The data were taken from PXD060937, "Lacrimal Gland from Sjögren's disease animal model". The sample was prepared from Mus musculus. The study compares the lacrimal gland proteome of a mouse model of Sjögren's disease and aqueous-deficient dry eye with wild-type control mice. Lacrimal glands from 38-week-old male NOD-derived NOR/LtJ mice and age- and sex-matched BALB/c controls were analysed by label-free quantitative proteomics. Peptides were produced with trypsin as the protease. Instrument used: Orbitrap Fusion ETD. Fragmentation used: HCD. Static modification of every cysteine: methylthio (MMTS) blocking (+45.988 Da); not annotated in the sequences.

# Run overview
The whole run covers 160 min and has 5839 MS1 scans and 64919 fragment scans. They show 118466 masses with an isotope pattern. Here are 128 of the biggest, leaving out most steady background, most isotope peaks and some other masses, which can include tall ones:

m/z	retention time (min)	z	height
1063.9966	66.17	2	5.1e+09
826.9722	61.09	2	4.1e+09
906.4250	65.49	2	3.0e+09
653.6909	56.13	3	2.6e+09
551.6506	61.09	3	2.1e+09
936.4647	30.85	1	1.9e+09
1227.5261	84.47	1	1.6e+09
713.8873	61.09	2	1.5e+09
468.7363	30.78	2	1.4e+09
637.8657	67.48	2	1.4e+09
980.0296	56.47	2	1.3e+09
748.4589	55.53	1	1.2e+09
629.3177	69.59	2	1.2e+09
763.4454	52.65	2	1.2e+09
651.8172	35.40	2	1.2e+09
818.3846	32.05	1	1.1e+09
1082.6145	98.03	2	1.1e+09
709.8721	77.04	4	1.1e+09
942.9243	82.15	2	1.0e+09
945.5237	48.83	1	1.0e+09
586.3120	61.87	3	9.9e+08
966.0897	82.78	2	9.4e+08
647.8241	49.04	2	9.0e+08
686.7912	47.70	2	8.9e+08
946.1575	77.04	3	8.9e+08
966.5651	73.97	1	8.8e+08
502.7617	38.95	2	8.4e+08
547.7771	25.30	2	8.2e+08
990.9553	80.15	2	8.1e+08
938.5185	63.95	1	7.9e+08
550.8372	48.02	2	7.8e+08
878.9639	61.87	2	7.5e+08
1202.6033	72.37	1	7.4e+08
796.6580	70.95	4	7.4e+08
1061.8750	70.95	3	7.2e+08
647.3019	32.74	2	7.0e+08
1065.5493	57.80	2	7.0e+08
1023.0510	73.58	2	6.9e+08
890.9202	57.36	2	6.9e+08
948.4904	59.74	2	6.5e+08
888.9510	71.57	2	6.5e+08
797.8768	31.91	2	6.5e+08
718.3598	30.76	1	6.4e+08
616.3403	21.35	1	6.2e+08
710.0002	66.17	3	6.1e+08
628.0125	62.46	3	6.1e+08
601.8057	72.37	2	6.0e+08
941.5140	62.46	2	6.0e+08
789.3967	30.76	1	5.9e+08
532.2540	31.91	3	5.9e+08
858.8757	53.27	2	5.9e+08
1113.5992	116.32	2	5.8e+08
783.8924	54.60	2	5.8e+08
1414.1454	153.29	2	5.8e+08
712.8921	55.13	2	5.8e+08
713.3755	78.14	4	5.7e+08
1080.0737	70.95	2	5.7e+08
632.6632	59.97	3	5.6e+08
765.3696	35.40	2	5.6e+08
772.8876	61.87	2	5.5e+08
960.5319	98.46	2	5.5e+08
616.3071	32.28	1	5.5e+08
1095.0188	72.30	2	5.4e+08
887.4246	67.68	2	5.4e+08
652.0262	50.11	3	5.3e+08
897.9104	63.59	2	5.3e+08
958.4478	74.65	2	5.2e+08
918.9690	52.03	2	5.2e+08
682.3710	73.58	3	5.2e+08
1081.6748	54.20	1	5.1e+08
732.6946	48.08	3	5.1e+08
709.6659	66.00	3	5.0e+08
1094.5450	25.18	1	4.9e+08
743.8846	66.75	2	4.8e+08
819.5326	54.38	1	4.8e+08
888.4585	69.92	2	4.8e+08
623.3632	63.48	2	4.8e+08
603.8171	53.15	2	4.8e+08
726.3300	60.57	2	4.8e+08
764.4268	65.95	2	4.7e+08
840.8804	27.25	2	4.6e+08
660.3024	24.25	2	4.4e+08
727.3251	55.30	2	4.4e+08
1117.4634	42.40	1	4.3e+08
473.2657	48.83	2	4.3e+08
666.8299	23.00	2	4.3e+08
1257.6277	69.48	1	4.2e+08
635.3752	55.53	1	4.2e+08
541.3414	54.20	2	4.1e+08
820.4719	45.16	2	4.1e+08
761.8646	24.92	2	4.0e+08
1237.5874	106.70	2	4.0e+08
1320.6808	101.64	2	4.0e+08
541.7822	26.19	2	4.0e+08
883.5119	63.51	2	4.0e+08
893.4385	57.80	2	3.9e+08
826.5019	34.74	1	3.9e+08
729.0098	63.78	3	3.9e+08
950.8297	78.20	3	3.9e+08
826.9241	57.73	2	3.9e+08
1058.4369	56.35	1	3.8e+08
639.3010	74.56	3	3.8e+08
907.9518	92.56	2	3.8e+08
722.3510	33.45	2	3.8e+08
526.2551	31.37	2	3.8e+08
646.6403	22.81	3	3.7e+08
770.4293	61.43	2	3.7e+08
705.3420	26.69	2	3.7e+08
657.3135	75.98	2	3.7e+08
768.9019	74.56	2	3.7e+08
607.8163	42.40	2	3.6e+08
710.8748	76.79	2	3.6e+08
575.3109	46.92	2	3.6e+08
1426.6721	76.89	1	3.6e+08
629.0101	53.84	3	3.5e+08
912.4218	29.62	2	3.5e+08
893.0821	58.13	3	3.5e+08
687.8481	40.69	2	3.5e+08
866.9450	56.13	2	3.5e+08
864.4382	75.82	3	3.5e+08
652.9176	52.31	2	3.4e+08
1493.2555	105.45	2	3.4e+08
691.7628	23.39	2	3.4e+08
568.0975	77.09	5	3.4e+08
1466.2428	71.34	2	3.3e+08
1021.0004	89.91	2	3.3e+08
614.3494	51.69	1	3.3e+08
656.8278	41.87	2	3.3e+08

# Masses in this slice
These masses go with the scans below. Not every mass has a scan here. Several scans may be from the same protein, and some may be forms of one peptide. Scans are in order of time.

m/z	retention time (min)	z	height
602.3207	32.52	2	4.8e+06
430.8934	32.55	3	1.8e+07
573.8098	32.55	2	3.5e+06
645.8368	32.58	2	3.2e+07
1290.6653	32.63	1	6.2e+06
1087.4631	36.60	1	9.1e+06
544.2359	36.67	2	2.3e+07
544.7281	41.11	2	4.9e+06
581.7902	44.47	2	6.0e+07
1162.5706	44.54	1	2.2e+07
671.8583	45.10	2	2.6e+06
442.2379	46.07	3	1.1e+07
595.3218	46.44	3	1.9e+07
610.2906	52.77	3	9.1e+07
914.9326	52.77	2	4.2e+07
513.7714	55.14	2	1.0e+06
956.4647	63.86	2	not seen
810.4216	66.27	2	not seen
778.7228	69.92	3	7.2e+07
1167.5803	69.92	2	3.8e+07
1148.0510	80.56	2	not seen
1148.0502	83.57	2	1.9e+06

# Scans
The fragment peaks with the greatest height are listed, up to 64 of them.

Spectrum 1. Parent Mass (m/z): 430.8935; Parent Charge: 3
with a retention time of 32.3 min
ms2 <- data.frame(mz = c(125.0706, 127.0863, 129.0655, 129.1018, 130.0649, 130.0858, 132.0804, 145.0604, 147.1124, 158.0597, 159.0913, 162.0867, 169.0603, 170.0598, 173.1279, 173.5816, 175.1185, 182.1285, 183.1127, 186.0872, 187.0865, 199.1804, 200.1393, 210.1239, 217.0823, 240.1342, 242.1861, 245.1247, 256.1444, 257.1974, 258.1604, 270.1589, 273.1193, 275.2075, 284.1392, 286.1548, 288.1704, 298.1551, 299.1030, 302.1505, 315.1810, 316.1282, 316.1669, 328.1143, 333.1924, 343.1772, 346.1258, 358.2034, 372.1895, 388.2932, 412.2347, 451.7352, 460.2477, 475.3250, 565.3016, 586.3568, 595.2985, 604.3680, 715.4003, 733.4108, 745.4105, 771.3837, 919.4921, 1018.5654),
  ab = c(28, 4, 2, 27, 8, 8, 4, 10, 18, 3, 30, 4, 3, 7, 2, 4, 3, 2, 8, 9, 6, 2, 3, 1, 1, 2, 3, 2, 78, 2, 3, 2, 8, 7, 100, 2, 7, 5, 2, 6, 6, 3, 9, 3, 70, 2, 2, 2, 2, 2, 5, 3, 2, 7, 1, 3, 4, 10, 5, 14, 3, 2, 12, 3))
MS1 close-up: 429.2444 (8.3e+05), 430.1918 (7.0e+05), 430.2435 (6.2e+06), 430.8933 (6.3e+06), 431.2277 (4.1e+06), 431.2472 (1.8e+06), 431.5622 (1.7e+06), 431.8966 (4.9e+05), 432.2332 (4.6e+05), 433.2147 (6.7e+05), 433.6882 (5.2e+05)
Proposed sequence: SGQVWEESLKK (confidence 99%)
Annotation:
ion	m/z
y(1)+	147.1124
y(2)+	275.2075
y(3)+	388.2932
y(4)+	475.3250
y(5)+	604.3680
y(6)+	733.4108
y(7)+	919.4921
y(7)++	460.2477
y(8)+	1018.5654
b(2)+	145.0604
b(3)+	273.1193
b(4)+	372.1895
y(1)-H2O+	129.1018
y(1)-NH3+	130.0858
y(2)-H2O+	257.1974
y(5)-H2O+	586.3568
y(6)-H2O+	715.4003
y(6)-H2O++	358.2034
y(7)-NH3++	451.7352
y(9)-NH3++	565.3016
a(3)+	245.1247
int EES-H2O	328.1143
int EES	346.1258
immonium W	159.0913

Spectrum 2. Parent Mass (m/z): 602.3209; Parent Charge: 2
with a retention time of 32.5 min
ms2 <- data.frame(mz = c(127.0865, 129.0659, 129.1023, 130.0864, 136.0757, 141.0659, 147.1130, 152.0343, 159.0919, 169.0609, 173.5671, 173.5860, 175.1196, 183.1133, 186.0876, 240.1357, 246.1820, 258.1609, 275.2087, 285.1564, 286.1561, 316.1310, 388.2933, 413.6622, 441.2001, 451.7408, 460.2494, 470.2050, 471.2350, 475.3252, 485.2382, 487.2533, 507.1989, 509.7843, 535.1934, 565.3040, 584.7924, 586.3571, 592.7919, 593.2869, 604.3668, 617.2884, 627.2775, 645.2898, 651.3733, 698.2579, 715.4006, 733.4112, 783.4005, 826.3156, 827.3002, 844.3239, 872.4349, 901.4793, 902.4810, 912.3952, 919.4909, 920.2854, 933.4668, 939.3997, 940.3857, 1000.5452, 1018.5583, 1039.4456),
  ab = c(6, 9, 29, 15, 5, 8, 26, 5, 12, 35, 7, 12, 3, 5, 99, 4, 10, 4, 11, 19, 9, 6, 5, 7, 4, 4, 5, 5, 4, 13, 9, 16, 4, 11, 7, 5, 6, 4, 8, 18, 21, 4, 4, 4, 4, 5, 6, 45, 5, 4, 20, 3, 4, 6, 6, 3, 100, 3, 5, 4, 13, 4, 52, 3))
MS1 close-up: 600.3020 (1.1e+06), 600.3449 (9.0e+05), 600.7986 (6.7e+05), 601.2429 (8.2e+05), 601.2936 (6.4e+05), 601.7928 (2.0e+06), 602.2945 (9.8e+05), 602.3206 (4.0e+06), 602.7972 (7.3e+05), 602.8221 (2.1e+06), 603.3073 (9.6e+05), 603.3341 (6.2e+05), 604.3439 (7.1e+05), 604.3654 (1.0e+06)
Compared with scan 1, this peptide measures about 87.03 Da lighter. The two peak together, so the shorter may have broken off the longer in the ion source. The peaks in common include that scan's y(2)+, y(3)+, y(4)+, y(5)+, y(6)+, y(7)+, y(7)++ and y(8)+. Moved by the same mass: scan 1's b(3)+ to 186.0876 (b(2)+ here), b(4)+ to 285.1564 (b(3)+ here).
Proposed sequence: GQVWEESLKK (confidence 99%)
Annotation:
ion	m/z
y(1)+	147.1130
y(2)+	275.2087
y(3)+	388.2933
y(4)+	475.3252
y(5)+	604.3668
y(6)+	733.4112
y(7)+	919.4909
y(7)++	460.2494
y(8)+	1018.5583
y(8)++	509.7843
b(2)+	186.0876
b(3)+	285.1564
b(4)+	471.2350
y(1)-H2O+	129.1023
y(1)-NH3+	130.0864
y(5)-H2O+	586.3571
y(6)-H2O+	715.4006
y(7)-H2O+	901.4793
y(7)-NH3++	451.7408
y(8)-H2O+	1000.5452
y(9)-NH3++	565.3040
b(2)-NH3+	169.0609
int VW-CO	258.1609
int VW	286.1561
int WE	316.1310
immonium W	159.0919
y(7)-H2O+ 13C	902.4810

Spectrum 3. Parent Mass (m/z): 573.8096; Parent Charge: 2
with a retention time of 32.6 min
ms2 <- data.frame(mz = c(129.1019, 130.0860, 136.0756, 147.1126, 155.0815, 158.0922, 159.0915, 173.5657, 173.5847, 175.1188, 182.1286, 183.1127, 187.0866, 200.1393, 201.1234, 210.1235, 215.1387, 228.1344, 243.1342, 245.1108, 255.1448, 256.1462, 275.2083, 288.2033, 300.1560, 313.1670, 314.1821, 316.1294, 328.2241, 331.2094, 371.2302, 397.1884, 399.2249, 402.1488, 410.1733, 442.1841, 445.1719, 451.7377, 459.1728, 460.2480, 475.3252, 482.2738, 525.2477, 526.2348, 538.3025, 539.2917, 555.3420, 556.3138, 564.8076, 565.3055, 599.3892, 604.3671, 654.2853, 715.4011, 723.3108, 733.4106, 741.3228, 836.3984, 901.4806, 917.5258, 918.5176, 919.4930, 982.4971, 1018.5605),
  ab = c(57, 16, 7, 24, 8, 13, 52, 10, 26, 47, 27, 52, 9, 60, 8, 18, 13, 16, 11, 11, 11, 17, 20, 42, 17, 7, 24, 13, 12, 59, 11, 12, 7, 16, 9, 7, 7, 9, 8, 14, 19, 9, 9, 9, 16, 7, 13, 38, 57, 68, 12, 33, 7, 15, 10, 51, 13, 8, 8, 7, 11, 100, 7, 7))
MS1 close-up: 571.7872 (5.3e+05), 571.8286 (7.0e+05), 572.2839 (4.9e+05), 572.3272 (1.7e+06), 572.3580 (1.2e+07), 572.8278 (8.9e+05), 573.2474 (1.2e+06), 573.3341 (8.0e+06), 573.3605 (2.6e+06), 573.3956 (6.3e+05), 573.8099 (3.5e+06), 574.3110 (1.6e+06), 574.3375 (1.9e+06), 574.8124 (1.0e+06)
Compared with scan 2, the neutral mass is about 57.02 Da lighter. The two peak together, so the shorter may have broken off the longer in the ion source. The peaks in common include that scan's y(1)+, y(2)+, y(4)+, y(5)+, y(6)+, y(7)+, y(7)++ and y(8)+. Shifted by that mass: that scan's b(3)+ to 228.1344 (b(2)+ here).
Proposed sequence: QVWEESLKK (confidence 99%)
Annotation:
ion	m/z
y(1)+	147.1126
y(2)+	275.2083
y(4)+	475.3252
y(5)+	604.3671
y(6)+	733.4106
y(7)+	919.4930
y(7)++	460.2480
y(8)+	1018.5605
b(2)+	228.1344
y(1)-H2O+	129.1019
y(1)-NH3+	130.0860
y(6)-H2O+	715.4011
y(7)-H2O+	901.4806
y(7)-NH3++	451.7377
b(2)-H2O+	210.1235
b(3)-NH3+	397.1884
b(4)-H2O+	525.2477
b(4)-NH3+	526.2348
b(5)-H2O+	654.2853
b(6)-H2O+	741.3228
b(8)-H2O+	982.4971
a(2)+	200.1393
parent-H2O++	564.8076
int SL-H2O	183.1127
int SL	201.1234
int WE	316.1294
int WEE	445.1719
immonium W	159.0915
parent-H2O++ 13C	565.3055

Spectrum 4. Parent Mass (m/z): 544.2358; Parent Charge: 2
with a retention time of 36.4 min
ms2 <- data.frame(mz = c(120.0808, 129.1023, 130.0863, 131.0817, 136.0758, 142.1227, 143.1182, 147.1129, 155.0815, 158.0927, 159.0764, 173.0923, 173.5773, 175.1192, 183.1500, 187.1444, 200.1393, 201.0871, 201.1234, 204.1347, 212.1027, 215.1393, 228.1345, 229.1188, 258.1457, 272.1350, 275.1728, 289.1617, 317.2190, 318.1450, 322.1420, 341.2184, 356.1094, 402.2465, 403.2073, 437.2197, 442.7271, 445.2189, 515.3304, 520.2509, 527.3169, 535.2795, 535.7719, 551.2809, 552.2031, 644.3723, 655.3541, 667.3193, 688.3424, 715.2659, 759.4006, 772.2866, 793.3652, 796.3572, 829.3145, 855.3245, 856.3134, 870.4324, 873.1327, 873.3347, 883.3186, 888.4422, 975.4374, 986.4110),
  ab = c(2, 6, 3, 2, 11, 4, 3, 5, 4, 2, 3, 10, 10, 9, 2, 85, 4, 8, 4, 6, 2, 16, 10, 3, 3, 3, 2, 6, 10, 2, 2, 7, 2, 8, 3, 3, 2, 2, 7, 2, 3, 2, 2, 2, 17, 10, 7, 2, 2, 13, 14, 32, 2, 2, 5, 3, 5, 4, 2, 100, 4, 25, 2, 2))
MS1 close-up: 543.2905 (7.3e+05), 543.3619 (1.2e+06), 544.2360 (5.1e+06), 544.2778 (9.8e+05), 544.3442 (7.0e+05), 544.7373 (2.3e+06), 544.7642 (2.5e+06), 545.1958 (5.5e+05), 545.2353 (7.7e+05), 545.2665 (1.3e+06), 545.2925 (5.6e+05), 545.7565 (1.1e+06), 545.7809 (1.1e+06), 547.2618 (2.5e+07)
Proposed sequence: TITGYCNNR (confidence 99%)
Annotation:
ion	m/z
y(1)+	175.1192
y(2)+	289.1617
y(3)+	403.2073
y(4)+	552.2031
y(5)+	715.2659
y(6)+	772.2866
y(7)+	873.3347
y(8)+	986.4110
b(2)+	215.1393
y(1)-NH3+	158.0927
y(2)-NH3+	272.1350
y(7)-H2O+	855.3245
y(7)-NH3+	856.3134
a(2)+	187.1444
int TG-CO	131.0817
int TG	159.0764
int TGY	322.1420
immonium Y	136.0758

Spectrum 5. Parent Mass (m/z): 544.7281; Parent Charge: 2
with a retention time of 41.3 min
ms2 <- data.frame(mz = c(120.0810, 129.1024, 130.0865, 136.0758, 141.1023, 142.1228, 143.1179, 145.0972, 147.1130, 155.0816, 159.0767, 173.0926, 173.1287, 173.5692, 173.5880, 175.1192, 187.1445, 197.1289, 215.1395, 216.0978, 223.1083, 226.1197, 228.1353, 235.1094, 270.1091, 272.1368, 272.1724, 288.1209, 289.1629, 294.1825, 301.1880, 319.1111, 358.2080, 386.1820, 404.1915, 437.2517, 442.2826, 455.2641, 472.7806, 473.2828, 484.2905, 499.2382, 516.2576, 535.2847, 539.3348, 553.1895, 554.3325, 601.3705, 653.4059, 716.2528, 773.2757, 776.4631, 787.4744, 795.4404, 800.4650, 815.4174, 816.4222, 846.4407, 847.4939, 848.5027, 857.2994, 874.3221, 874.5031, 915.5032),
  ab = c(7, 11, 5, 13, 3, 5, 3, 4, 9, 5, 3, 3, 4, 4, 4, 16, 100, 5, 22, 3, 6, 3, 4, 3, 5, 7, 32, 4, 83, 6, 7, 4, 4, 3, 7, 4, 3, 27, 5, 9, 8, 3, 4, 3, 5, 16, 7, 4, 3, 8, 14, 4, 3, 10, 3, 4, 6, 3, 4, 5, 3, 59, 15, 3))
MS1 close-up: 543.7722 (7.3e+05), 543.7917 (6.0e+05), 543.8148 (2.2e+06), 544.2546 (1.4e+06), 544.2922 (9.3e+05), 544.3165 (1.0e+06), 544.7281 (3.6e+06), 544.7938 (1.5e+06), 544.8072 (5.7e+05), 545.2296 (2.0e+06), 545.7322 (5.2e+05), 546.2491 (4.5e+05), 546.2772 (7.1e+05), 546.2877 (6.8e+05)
Compared with scan 4, this peptide measures about 0.98 Da heavier. The peaks in common include that scan's b(2)+, y(1)+ and y(2)+. Moved by the same mass: scan 4's y(3)+ to 404.1915, y(4)+ to 553.1895, y(5)+ to 716.2528, y(6)+ to 773.2757, y(7)+ to 874.3221.
Proposed sequence: TITGYCN(deam)NR (confidence 99%)
Annotation:
ion	m/z
y(1)+	175.1192
y(2)+	289.1629
y(3)+	404.1915
y(4)+	553.1895
y(5)+	716.2528
y(6)+	773.2757
y(7)+	874.3221
b(2)+	215.1395
y(2)-NH3+	272.1368
y(3)-H2O+	386.1820
y(7)-NH3+	857.2994
b(2)-H2O+	197.1289
a(2)+	187.1445
int TG	159.0767
immonium Y	136.0758

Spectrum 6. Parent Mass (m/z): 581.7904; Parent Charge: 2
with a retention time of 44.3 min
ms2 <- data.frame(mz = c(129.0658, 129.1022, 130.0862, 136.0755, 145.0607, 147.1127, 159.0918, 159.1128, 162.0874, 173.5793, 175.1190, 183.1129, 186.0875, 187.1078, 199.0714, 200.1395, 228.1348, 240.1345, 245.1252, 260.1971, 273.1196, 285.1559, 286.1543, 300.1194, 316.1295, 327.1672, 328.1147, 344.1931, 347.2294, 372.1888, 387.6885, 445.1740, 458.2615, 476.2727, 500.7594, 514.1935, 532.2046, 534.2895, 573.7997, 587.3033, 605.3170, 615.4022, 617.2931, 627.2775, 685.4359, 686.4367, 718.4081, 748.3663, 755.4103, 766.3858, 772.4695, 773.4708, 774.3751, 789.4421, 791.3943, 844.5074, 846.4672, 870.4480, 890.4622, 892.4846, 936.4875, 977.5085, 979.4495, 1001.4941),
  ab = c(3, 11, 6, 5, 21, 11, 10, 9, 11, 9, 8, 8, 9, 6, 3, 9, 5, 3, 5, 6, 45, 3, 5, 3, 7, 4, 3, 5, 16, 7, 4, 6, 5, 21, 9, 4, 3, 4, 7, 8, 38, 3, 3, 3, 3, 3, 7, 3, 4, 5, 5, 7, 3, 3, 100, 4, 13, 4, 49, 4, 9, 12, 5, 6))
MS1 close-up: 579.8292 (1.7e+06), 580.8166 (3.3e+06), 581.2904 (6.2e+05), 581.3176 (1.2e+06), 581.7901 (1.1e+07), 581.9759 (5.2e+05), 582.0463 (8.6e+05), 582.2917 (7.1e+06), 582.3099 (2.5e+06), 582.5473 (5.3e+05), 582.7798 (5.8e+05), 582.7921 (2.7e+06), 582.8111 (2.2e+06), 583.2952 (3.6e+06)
Compared with scan 1, the neutral mass is about 128.09 Da lighter. Recurring here: that scan's b(2)+, b(3)+, b(4)+ and y(1)+. Moved by the same mass: that scan's y(3)+ to 260.1971 (y(2)+ here), y(4)+ to 347.2294 (y(3)+ here), y(5)+ to 476.2727 (y(4)+ here), y(6)+ to 605.3170 (y(5)+ here), y(7)+ to 791.3943 (y(6)+ here).
Proposed sequence: SGQVWEESLK (confidence 99%)
Annotation:
ion	m/z
y(1)+	147.1127
y(2)+	260.1971
y(3)+	347.2294
y(4)+	476.2727
y(5)+	605.3170
y(6)+	791.3943
y(7)+	890.4622
b(2)+	145.0607
b(3)+	273.1196
b(4)+	372.1888
y(1)-H2O+	129.1022
y(1)-NH3+	130.0862
y(4)-H2O+	458.2615
y(5)-H2O+	587.3033
y(6)-NH3+	774.3751
y(6)-NH3++	387.6885
y(8)-NH3+	1001.4941
y(8)-H2O++	500.7594
a(3)+	245.1252
a(4)+	344.1931
int GQ	186.0875
int QV-CO	200.1395
int QV	228.1348
int GQV	285.1559
int VW	286.1543
int WE	316.1295
int WEE	445.1740
int WEES	532.2046
immonium W	159.0918

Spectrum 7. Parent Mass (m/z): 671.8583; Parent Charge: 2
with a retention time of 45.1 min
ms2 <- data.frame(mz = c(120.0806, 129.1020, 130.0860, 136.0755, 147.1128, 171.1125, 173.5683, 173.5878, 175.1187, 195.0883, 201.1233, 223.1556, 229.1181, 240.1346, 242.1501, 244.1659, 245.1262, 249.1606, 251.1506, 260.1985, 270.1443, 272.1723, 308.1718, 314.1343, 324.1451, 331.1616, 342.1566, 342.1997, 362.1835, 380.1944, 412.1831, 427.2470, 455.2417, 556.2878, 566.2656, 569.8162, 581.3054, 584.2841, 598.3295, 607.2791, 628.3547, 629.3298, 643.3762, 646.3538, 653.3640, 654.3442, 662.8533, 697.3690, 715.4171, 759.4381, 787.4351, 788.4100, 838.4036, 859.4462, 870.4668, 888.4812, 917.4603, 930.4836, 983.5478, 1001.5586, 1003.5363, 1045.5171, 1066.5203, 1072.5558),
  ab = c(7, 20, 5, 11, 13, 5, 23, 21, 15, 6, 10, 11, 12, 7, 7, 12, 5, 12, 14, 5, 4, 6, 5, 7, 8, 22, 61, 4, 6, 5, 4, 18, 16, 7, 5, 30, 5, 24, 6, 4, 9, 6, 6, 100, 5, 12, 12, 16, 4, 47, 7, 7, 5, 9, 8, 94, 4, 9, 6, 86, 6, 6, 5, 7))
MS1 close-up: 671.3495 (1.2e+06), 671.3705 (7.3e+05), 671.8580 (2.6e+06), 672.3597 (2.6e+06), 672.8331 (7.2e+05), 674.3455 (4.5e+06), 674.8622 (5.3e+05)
Proposed sequence: FGHLEIPSTVSR (confidence 99%)
Annotation:
ion	m/z
y(1)+	175.1187
y(6)+	646.3538
y(7)+	759.4381
y(8)+	888.4812
y(9)+	1001.5586
y(10)++	569.8162
y(11)++	598.3295
b(3)+	342.1566
b(4)+	455.2417
b(5)+	584.2841
b(6)+	697.3690
y(2)-NH3+	245.1262
y(6)-NH3+	629.3298
y(8)-H2O+	870.4668
y(9)-H2O+	983.5478
b(3)-H2O+	324.1451
a(4)+	427.2470
a(5)+	556.2878
parent-H2O++	662.8533
int GH	195.0883
int TV	201.1233
int HL-CO	223.1556
int HL	251.1506
int GHL	308.1718
int HLE-H2O	362.1835
int HLE	380.1944
immonium F	120.0806

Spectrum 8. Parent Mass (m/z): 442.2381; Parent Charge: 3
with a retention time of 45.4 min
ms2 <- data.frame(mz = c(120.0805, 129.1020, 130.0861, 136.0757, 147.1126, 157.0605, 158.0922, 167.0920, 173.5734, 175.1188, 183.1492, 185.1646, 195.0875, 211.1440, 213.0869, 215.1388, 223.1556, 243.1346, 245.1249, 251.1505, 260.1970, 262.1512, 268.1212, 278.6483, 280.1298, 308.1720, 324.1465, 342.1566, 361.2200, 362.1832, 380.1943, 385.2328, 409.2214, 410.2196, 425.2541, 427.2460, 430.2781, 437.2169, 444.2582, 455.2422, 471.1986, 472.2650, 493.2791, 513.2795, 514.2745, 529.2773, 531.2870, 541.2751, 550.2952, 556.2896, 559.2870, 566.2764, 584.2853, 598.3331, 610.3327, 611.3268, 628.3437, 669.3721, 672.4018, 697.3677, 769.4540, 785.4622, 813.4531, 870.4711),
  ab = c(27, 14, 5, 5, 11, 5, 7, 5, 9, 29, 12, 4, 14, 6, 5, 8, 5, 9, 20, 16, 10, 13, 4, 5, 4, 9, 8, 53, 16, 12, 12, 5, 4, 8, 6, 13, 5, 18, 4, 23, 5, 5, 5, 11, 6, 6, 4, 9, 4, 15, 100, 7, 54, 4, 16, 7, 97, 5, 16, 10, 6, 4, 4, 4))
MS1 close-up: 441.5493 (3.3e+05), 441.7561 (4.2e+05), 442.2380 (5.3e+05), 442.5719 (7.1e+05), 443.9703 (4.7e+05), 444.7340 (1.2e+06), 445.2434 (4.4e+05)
Against scan 7, this peptide measures about 18.01 Da lighter. Shared peaks include scan 7's b(3)+, b(4)+, b(5)+, b(6)+ and y(1)+. Shifted by that mass: that scan's y(6)+ to 628.3437, y(8)+ to 870.4711.
Proposed sequence: FGHLEIPST(-h2o)VSR (confidence 70%); alternatively FGHLEIPS(-h2o)TVSR (confidence 20%)
The doubt is over which residue is modified.
Annotation (first sequence):
ion	m/z
y(1)+	175.1188
y(2)+	262.1512
y(3)+	361.2200
y(4)+	444.2582
y(5)+	531.2870
y(6)+	628.3437
y(8)+	870.4711
b(3)+	342.1566
b(4)+	455.2422
b(5)+	584.2853
b(6)+	697.3677
y(1)-NH3+	158.0922
y(2)-NH3+	245.1249
y(5)-H2O+	513.2795
y(6)-H2O+	610.3327
b(3)-H2O+	324.1465
b(5)-H2O+	566.2764
a(4)+	427.2460
a(5)+	556.2896
a(6)+	669.3721
int GH-CO	167.0920
int IP-CO	183.1492
int GH	195.0875
int IP	211.1440
int LE-CO	215.1388
int HL-CO	223.1556
int LE	243.1346
int HL	251.1505
int GHL	308.1720
int HLE-H2O	362.1832
int HLE	380.1943
int GHLE	437.2169
int HLEI	493.2791
immonium F	120.0805

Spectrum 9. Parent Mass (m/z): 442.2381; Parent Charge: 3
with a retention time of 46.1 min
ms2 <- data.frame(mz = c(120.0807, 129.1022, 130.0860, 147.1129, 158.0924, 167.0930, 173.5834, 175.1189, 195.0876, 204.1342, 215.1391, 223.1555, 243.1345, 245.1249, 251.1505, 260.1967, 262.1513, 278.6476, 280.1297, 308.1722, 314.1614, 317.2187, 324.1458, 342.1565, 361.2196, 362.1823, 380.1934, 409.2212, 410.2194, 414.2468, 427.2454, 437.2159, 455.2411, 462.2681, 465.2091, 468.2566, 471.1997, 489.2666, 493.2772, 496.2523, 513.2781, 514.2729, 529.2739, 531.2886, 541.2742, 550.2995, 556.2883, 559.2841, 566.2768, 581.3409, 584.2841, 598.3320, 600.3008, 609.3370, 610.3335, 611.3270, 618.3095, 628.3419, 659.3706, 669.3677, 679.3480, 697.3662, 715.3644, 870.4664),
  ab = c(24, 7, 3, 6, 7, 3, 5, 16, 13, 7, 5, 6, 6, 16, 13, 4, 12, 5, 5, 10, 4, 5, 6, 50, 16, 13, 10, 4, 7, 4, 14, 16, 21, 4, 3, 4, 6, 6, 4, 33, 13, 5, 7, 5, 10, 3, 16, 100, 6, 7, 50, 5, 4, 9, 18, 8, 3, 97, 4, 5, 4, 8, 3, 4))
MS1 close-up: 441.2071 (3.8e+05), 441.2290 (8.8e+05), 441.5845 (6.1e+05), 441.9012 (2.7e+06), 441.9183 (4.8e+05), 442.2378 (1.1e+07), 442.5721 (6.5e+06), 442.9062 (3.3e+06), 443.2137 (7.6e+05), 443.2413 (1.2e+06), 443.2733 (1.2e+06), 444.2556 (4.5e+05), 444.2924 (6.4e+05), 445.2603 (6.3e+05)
Against scan 7, the neutral mass is about 18.01 Da lighter. Recurring here: that scan's b(3)+, b(4)+, b(5)+, b(6)+ and y(1)+. Moved by the same mass: that scan's y(6)+ to 628.3419, y(8)+ to 870.4664.
Proposed sequence: FGHLEIPS(-h2o)TVSR (confidence 80%); alternatively FGHLEIPST(-h2o)VSR (confidence 10%)
The doubt is over which residue is modified.
Annotation (first sequence):
ion	m/z
y(1)+	175.1189
y(2)+	262.1513
y(3)+	361.2196
y(4)+	462.2681
y(5)+	531.2886
y(6)+	628.3419
y(8)+	870.4664
b(3)+	342.1565
b(4)+	455.2411
b(5)+	584.2841
b(6)+	697.3662
y(1)-NH3+	158.0924
y(2)-NH3+	245.1249
y(5)-H2O+	513.2781
y(6)-H2O+	610.3335
b(3)-H2O+	324.1458
b(5)-H2O+	566.2768
a(3)+	314.1614
a(4)+	427.2454
a(5)+	556.2883
a(6)+	669.3677
int GH-CO	167.0930
int GH	195.0876
int LE-CO	215.1391
int HL-CO	223.1555
int LE	243.1345
int HL	251.1505
int GHL	308.1722
int HLE-H2O	362.1823
int HLE	380.1934
int GHLE	437.2159
int HLEI	493.2772
immonium F	120.0807

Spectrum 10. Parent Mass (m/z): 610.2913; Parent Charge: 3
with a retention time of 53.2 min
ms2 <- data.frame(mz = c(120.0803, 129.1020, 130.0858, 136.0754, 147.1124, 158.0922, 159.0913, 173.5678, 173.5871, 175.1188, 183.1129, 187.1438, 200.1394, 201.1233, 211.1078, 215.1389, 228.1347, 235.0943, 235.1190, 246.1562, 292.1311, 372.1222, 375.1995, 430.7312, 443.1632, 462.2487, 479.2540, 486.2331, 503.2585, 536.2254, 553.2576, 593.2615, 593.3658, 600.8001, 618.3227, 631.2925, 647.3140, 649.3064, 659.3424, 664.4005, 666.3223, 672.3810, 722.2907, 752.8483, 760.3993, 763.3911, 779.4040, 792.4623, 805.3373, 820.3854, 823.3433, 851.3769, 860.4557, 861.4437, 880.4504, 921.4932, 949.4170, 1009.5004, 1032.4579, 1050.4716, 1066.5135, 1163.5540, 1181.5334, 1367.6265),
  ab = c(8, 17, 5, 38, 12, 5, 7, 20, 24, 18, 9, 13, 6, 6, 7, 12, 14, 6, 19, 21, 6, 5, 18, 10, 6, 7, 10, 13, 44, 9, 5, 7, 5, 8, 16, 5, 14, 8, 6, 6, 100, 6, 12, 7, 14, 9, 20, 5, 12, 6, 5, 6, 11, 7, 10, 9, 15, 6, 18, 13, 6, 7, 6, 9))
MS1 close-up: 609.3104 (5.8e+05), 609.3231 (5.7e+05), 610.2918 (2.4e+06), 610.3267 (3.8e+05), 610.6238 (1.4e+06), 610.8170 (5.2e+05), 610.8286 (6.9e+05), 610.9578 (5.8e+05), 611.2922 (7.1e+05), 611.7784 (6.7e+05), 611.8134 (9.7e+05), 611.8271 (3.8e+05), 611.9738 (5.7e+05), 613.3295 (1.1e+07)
Proposed sequence: LNPHWDGETLYQEAR (confidence 99%)
Annotation:
ion	m/z
y(1)+	175.1188
y(2)+	246.1562
y(3)+	375.1995
y(4)+	503.2585
y(5)+	666.3223
y(6)+	779.4040
y(7)+	880.4504
y(8)+	1009.5004
y(9)+	1066.5135
y(10)+	1181.5334
y(11)+	1367.6265
y(12)++	752.8483
b(2)+	228.1347
b(4)+	462.2487
b(7)+	820.3854
b(8)+	949.4170
b(9)+	1050.4716
b(10)+	1163.5540
y(1)-NH3+	158.0922
y(4)-NH3+	486.2331
y(5)-NH3+	649.3064
b(2)-NH3+	211.1078
b(5)-NH3+	631.2925
b(9)-H2O+	1032.4579
a(2)+	200.1394
int TL-CO	187.1438
int TL	215.1389
int PH	235.1190
int YQ	292.1311
int PHWD	536.2254
int PHWDGE	722.2907
immonium Y	136.0754
immonium W	159.0913

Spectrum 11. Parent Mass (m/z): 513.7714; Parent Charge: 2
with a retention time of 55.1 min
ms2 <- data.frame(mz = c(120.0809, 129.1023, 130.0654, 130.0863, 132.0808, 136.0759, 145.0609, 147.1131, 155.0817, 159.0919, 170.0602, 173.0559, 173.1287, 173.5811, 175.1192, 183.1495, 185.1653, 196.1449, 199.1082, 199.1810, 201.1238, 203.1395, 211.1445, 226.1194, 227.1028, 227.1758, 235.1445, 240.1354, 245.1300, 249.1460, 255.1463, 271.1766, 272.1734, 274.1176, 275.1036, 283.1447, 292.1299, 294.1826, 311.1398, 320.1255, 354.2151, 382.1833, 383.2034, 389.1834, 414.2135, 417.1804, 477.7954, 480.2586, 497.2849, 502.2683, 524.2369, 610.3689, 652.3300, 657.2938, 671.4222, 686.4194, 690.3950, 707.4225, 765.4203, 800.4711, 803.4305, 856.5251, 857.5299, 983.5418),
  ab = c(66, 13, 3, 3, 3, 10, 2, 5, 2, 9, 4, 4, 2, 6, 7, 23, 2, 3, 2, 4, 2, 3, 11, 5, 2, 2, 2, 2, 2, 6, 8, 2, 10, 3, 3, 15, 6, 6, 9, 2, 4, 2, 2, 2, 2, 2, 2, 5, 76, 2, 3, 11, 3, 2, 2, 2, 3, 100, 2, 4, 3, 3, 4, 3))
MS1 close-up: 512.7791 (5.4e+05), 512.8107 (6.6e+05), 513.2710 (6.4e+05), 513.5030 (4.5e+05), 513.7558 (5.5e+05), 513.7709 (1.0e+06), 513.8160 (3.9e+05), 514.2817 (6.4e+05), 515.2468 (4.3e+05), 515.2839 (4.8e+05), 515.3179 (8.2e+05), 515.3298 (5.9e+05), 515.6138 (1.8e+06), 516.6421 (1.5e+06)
Proposed sequence: N(deam)GFPLPQPR (confidence 98%)
Annotation:
ion	m/z
y(1)+	175.1192
y(2)+	272.1734
y(4)+	497.2849
y(4)++	249.1460
y(5)+	610.3689
y(6)+	707.4225
y(6)++	354.2151
b(2)+	173.0559
b(3)+	320.1255
b(4)+	417.1804
y(2)-NH3+	255.1463
y(3)-NH3+	383.2034
y(4)-NH3+	480.2586
y(6)-NH3+	690.3950
a(2)+	145.0609
a(3)+	292.1299
a(4)+	389.1834
int PL-CO	183.1495
int PL	211.1445
int PQ	226.1194
int FP	245.1300
immonium F	120.0809

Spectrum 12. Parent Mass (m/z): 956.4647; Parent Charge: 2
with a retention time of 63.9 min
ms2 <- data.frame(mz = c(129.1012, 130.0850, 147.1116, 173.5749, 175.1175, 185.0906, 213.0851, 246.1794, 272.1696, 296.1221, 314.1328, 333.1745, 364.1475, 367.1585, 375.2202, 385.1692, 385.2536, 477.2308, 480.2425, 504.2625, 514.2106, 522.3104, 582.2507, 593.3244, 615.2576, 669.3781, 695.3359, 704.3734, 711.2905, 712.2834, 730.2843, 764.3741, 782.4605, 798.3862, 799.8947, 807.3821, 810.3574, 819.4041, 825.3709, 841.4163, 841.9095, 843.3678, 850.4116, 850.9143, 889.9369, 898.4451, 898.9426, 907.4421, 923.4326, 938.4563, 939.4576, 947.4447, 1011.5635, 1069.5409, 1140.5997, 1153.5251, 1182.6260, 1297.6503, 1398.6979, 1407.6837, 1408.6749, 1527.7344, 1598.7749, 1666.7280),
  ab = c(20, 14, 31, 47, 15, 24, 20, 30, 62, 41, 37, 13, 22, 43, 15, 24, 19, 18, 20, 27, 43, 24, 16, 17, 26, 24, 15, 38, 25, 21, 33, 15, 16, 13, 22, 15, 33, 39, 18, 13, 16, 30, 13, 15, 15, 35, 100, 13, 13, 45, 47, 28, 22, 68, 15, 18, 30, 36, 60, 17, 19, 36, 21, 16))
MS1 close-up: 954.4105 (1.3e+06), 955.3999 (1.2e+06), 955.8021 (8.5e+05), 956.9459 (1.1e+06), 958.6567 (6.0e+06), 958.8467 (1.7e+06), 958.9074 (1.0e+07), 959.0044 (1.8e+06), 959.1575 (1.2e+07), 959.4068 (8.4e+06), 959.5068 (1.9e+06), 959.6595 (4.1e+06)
Proposed sequence: DPTAETDIIHDTVEEVK (confidence 99%)
Annotation:
ion	m/z
y(1)+	147.1116
y(2)+	246.1794
y(3)+	375.2202
y(4)+	504.2625
y(6)+	704.3734
y(7)+	819.4041
y(9)+	1069.5409
y(10)+	1182.6260
y(11)+	1297.6503
y(12)+	1398.6979
y(13)+	1527.7344
y(13)++	764.3741
y(14)+	1598.7749
y(14)++	799.8947
y(15)++	850.4116
y(16)++	898.9426
b(2)+	213.0851
b(3)+	314.1328
b(4)+	385.1692
b(5)+	514.2106
b(6)+	615.2576
b(7)+	730.2843
b(8)+	843.3678
b(15)+	1666.7280
y(1)-H2O+	129.1012
y(1)-NH3+	130.0850
y(15)-H2O++	841.4163
y(15)-NH3++	841.9095
y(16)-H2O++	889.9369
b(3)-H2O+	296.1221
b(4)-H2O+	367.1585
a(2)+	185.0906
parent-H2O++	947.4447
y(15)++ 13C	850.9143

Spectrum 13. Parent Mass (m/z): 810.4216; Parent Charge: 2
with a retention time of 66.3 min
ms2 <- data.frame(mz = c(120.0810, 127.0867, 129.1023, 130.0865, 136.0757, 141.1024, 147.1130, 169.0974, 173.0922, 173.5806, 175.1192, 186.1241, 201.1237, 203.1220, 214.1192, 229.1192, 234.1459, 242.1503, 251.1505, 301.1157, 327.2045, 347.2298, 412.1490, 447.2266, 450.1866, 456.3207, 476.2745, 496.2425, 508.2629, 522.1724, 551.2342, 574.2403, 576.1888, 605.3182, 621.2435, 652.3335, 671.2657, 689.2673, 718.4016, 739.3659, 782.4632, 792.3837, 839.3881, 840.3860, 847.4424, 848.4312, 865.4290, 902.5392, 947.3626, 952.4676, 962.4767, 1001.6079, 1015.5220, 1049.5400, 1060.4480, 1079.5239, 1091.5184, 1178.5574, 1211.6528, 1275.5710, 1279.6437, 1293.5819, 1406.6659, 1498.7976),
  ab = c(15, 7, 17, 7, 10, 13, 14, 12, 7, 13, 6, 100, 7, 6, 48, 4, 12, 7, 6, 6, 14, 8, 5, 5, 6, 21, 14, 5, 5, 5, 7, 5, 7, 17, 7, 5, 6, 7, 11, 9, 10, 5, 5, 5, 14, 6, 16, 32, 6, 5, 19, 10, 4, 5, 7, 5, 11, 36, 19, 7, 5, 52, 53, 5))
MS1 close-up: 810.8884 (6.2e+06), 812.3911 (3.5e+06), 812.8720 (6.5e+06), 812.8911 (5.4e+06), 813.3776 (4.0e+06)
Proposed sequence: TAIRSGQVW(ox)EESLK (confidence 35%)
Annotation:
ion	m/z
y(1)+	147.1130
y(3)+	347.2298
y(4)+	476.2745
y(5)+	605.3182
y(9)+	1091.5184
y(10)+	1178.5574
b(2)+	173.0922
b(9)+	1015.5220
b(9)++	508.2629
y(1)-H2O+	129.1023
y(1)-NH3+	130.0865

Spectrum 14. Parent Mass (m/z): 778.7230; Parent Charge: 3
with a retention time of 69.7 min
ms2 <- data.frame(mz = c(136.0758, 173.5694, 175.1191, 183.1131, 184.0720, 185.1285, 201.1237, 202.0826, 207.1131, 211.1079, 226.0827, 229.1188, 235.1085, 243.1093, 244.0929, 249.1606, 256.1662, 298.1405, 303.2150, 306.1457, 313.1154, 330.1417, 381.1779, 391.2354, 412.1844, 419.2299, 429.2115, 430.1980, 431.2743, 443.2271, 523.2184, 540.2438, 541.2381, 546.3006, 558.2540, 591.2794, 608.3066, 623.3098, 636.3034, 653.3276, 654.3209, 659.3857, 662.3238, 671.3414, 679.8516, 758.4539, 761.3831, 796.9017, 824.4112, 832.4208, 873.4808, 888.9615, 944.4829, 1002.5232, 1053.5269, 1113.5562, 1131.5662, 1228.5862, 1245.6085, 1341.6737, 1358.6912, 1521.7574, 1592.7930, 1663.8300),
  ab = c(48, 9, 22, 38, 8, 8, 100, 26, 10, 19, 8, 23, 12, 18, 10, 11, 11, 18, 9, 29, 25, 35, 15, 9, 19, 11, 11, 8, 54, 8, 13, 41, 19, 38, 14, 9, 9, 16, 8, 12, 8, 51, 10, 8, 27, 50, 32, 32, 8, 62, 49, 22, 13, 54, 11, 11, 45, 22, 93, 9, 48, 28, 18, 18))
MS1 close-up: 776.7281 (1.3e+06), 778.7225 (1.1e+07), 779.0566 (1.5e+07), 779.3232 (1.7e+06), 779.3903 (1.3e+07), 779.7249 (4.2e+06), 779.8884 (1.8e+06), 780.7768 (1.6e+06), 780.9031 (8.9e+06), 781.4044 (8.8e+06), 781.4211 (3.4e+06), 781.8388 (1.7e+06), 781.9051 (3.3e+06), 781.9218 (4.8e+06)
Proposed sequence: EVSNQIAAYLNEEDVLDQKR (confidence 99%)
Annotation:
ion	m/z
y(1)+	175.1191
y(2)+	303.2150
y(3)+	431.2743
y(4)+	546.3006
y(5)+	659.3857
y(6)+	758.4539
y(7)+	873.4808
y(8)+	1002.5232
y(9)+	1131.5662
y(10)+	1245.6085
y(10)++	623.3098
y(11)+	1358.6912
y(11)++	679.8516
y(12)+	1521.7574
y(12)++	761.3831
y(13)+	1592.7930
y(13)++	796.9017
y(14)+	1663.8300
y(14)++	832.4208
y(15)++	888.9615
y(18)++	1053.5269
b(2)+	229.1188
b(4)+	430.1980
b(5)+	558.2540
b(6)+	671.3414
y(9)-H2O+	1113.5562
y(10)-NH3+	1228.5862
y(11)-NH3+	1341.6737
y(16)-NH3++	944.4829
b(2)-H2O+	211.1079
b(3)-H2O+	298.1405
b(4)-H2O+	412.1844
b(5)-H2O+	540.2438
b(6)-H2O+	653.3276
a(2)+	201.1237
int SN-H2O	184.0720
int IA	185.1285
int SN	202.0826
int AY-CO	207.1131
int NE-H2O	226.0827
int AY	235.1085
int NQ	243.1093
int NE	244.0929
int IAA	256.1662
int AAY	306.1457
int SNQ	330.1417
int IAAY	419.2299
int VSNQ	429.2115
int SNQI	443.2271
immonium Y	136.0758

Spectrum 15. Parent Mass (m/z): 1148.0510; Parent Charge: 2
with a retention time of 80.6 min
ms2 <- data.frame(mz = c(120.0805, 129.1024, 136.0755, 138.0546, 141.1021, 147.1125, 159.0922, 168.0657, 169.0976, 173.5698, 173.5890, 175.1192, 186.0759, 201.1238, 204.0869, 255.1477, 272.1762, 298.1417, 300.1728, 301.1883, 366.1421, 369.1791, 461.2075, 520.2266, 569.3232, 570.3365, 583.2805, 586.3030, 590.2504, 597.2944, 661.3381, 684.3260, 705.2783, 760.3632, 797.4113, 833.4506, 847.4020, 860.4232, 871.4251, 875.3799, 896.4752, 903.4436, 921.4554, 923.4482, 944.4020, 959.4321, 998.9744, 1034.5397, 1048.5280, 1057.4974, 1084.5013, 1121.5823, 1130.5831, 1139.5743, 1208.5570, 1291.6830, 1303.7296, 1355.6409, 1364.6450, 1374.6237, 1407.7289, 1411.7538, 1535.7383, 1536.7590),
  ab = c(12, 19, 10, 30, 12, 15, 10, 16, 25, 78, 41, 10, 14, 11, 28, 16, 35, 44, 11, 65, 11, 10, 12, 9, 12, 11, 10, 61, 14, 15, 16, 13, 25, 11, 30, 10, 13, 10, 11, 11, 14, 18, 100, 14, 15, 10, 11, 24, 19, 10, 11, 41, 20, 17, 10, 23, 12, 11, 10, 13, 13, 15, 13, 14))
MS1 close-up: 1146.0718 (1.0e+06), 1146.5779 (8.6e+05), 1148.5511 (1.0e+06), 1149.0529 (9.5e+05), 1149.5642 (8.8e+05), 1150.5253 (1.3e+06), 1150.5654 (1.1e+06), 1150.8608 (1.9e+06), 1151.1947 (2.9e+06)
Proposed sequence: WLPAEYEDGLSLPYGW(ox)TPGK (confidence 60%); alternatively WLPAEYEDGLSLPYGWTP(ox)GK (confidence 5%)
The doubt is over which residue is modified.
Annotation (first sequence):
ion	m/z
y(1)+	147.1125
y(3)+	301.1883
y(6)+	661.3381
y(8)+	921.4554
y(9)+	1034.5397
y(10)+	1121.5823
y(12)+	1291.6830
y(14)+	1535.7383
b(2)+	300.1728
b(5)+	597.2944
b(6)+	760.3632
y(1)-H2O+	129.1024
y(5)-H2O+	586.3030
y(8)-H2O+	903.4436
a(2)+	272.1762
int PAE	298.1417
int PAEY	461.2075
int PYGW(ox)	520.2266
int PAEYE	590.2504
int PAEYED	705.2783
immonium Y	136.0755
immonium W	159.0922

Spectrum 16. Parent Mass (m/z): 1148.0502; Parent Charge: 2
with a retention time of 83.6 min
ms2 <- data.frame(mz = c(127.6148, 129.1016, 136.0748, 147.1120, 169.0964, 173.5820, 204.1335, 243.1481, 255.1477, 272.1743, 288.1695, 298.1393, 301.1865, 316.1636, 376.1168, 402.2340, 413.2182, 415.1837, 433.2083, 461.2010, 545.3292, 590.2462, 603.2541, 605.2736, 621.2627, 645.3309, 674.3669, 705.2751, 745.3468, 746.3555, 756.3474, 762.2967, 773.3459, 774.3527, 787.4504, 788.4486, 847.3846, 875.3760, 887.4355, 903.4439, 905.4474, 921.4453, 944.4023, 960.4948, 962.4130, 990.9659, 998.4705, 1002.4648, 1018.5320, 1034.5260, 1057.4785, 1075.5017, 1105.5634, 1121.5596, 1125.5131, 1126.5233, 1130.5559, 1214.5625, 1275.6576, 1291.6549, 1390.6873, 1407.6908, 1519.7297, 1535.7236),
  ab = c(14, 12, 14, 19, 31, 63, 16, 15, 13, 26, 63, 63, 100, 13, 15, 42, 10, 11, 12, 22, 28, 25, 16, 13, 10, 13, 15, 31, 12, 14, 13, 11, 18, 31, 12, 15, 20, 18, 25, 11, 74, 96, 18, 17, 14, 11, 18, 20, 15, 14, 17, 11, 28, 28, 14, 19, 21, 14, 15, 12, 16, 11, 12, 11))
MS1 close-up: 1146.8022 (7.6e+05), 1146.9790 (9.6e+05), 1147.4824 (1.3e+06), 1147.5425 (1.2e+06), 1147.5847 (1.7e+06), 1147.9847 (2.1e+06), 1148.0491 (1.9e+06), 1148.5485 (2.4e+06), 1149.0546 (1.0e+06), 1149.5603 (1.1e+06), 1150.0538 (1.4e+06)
Proposed sequence: not identified

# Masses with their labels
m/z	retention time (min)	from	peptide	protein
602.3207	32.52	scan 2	GQVWEESLKK	Lpo
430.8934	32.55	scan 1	SGQVWEESLKK	Lpo
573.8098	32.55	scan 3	QVWEESLKK	Lpo
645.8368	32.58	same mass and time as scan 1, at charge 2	SGQVWEESLKK	Lpo
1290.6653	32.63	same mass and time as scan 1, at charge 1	SGQVWEESLKK	Lpo
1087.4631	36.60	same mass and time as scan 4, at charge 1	TITGYCNNR	Lpo
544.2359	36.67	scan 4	TITGYCNNR	Lpo
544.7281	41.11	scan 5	TITGYCN(deam)NR	Lpo
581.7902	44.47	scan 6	SGQVWEESLK	Lpo
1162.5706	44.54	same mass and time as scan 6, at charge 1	SGQVWEESLK	Lpo
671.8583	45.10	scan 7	FGHLEIPSTVSR	a variant or close relative of Lpo
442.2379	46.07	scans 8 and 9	FGHLEIPS(-h2o)TVSR (site uncertain)	a variant or close relative of Lpo
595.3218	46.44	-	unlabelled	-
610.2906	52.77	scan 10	LNPHWDGETLYQEAR	a variant or close relative of Lpo
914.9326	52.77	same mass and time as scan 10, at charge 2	LNPHWDGETLYQEAR	a variant or close relative of Lpo
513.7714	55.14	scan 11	N(deam)GFPLPQPR	Lpo
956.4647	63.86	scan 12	DPTAETDIIHDTVEEVK	Lpo
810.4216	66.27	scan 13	TAIRSGQVW(ox)EESLK (only a guess)	Lpo, if the peptide is right
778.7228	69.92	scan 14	EVSNQIAAYLNEEDVLDQKR	Lpo
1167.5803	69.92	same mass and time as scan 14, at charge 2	EVSNQIAAYLNEEDVLDQKR	Lpo
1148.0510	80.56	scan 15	WLPAEYEDGLSLPYGW(ox)TPGK (uncertain)	Lpo, if the peptide is right
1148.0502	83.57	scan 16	unlabelled	-

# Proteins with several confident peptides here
- Scans 1, 2, 3, 4, 5, 6, 7, 8, 9, 10, 11, 12 and 14: 10 peptides of Lactoperoxidase (Lpo, Q5SW46) or of its close relatives. Scans 13 and 15 may belong here too.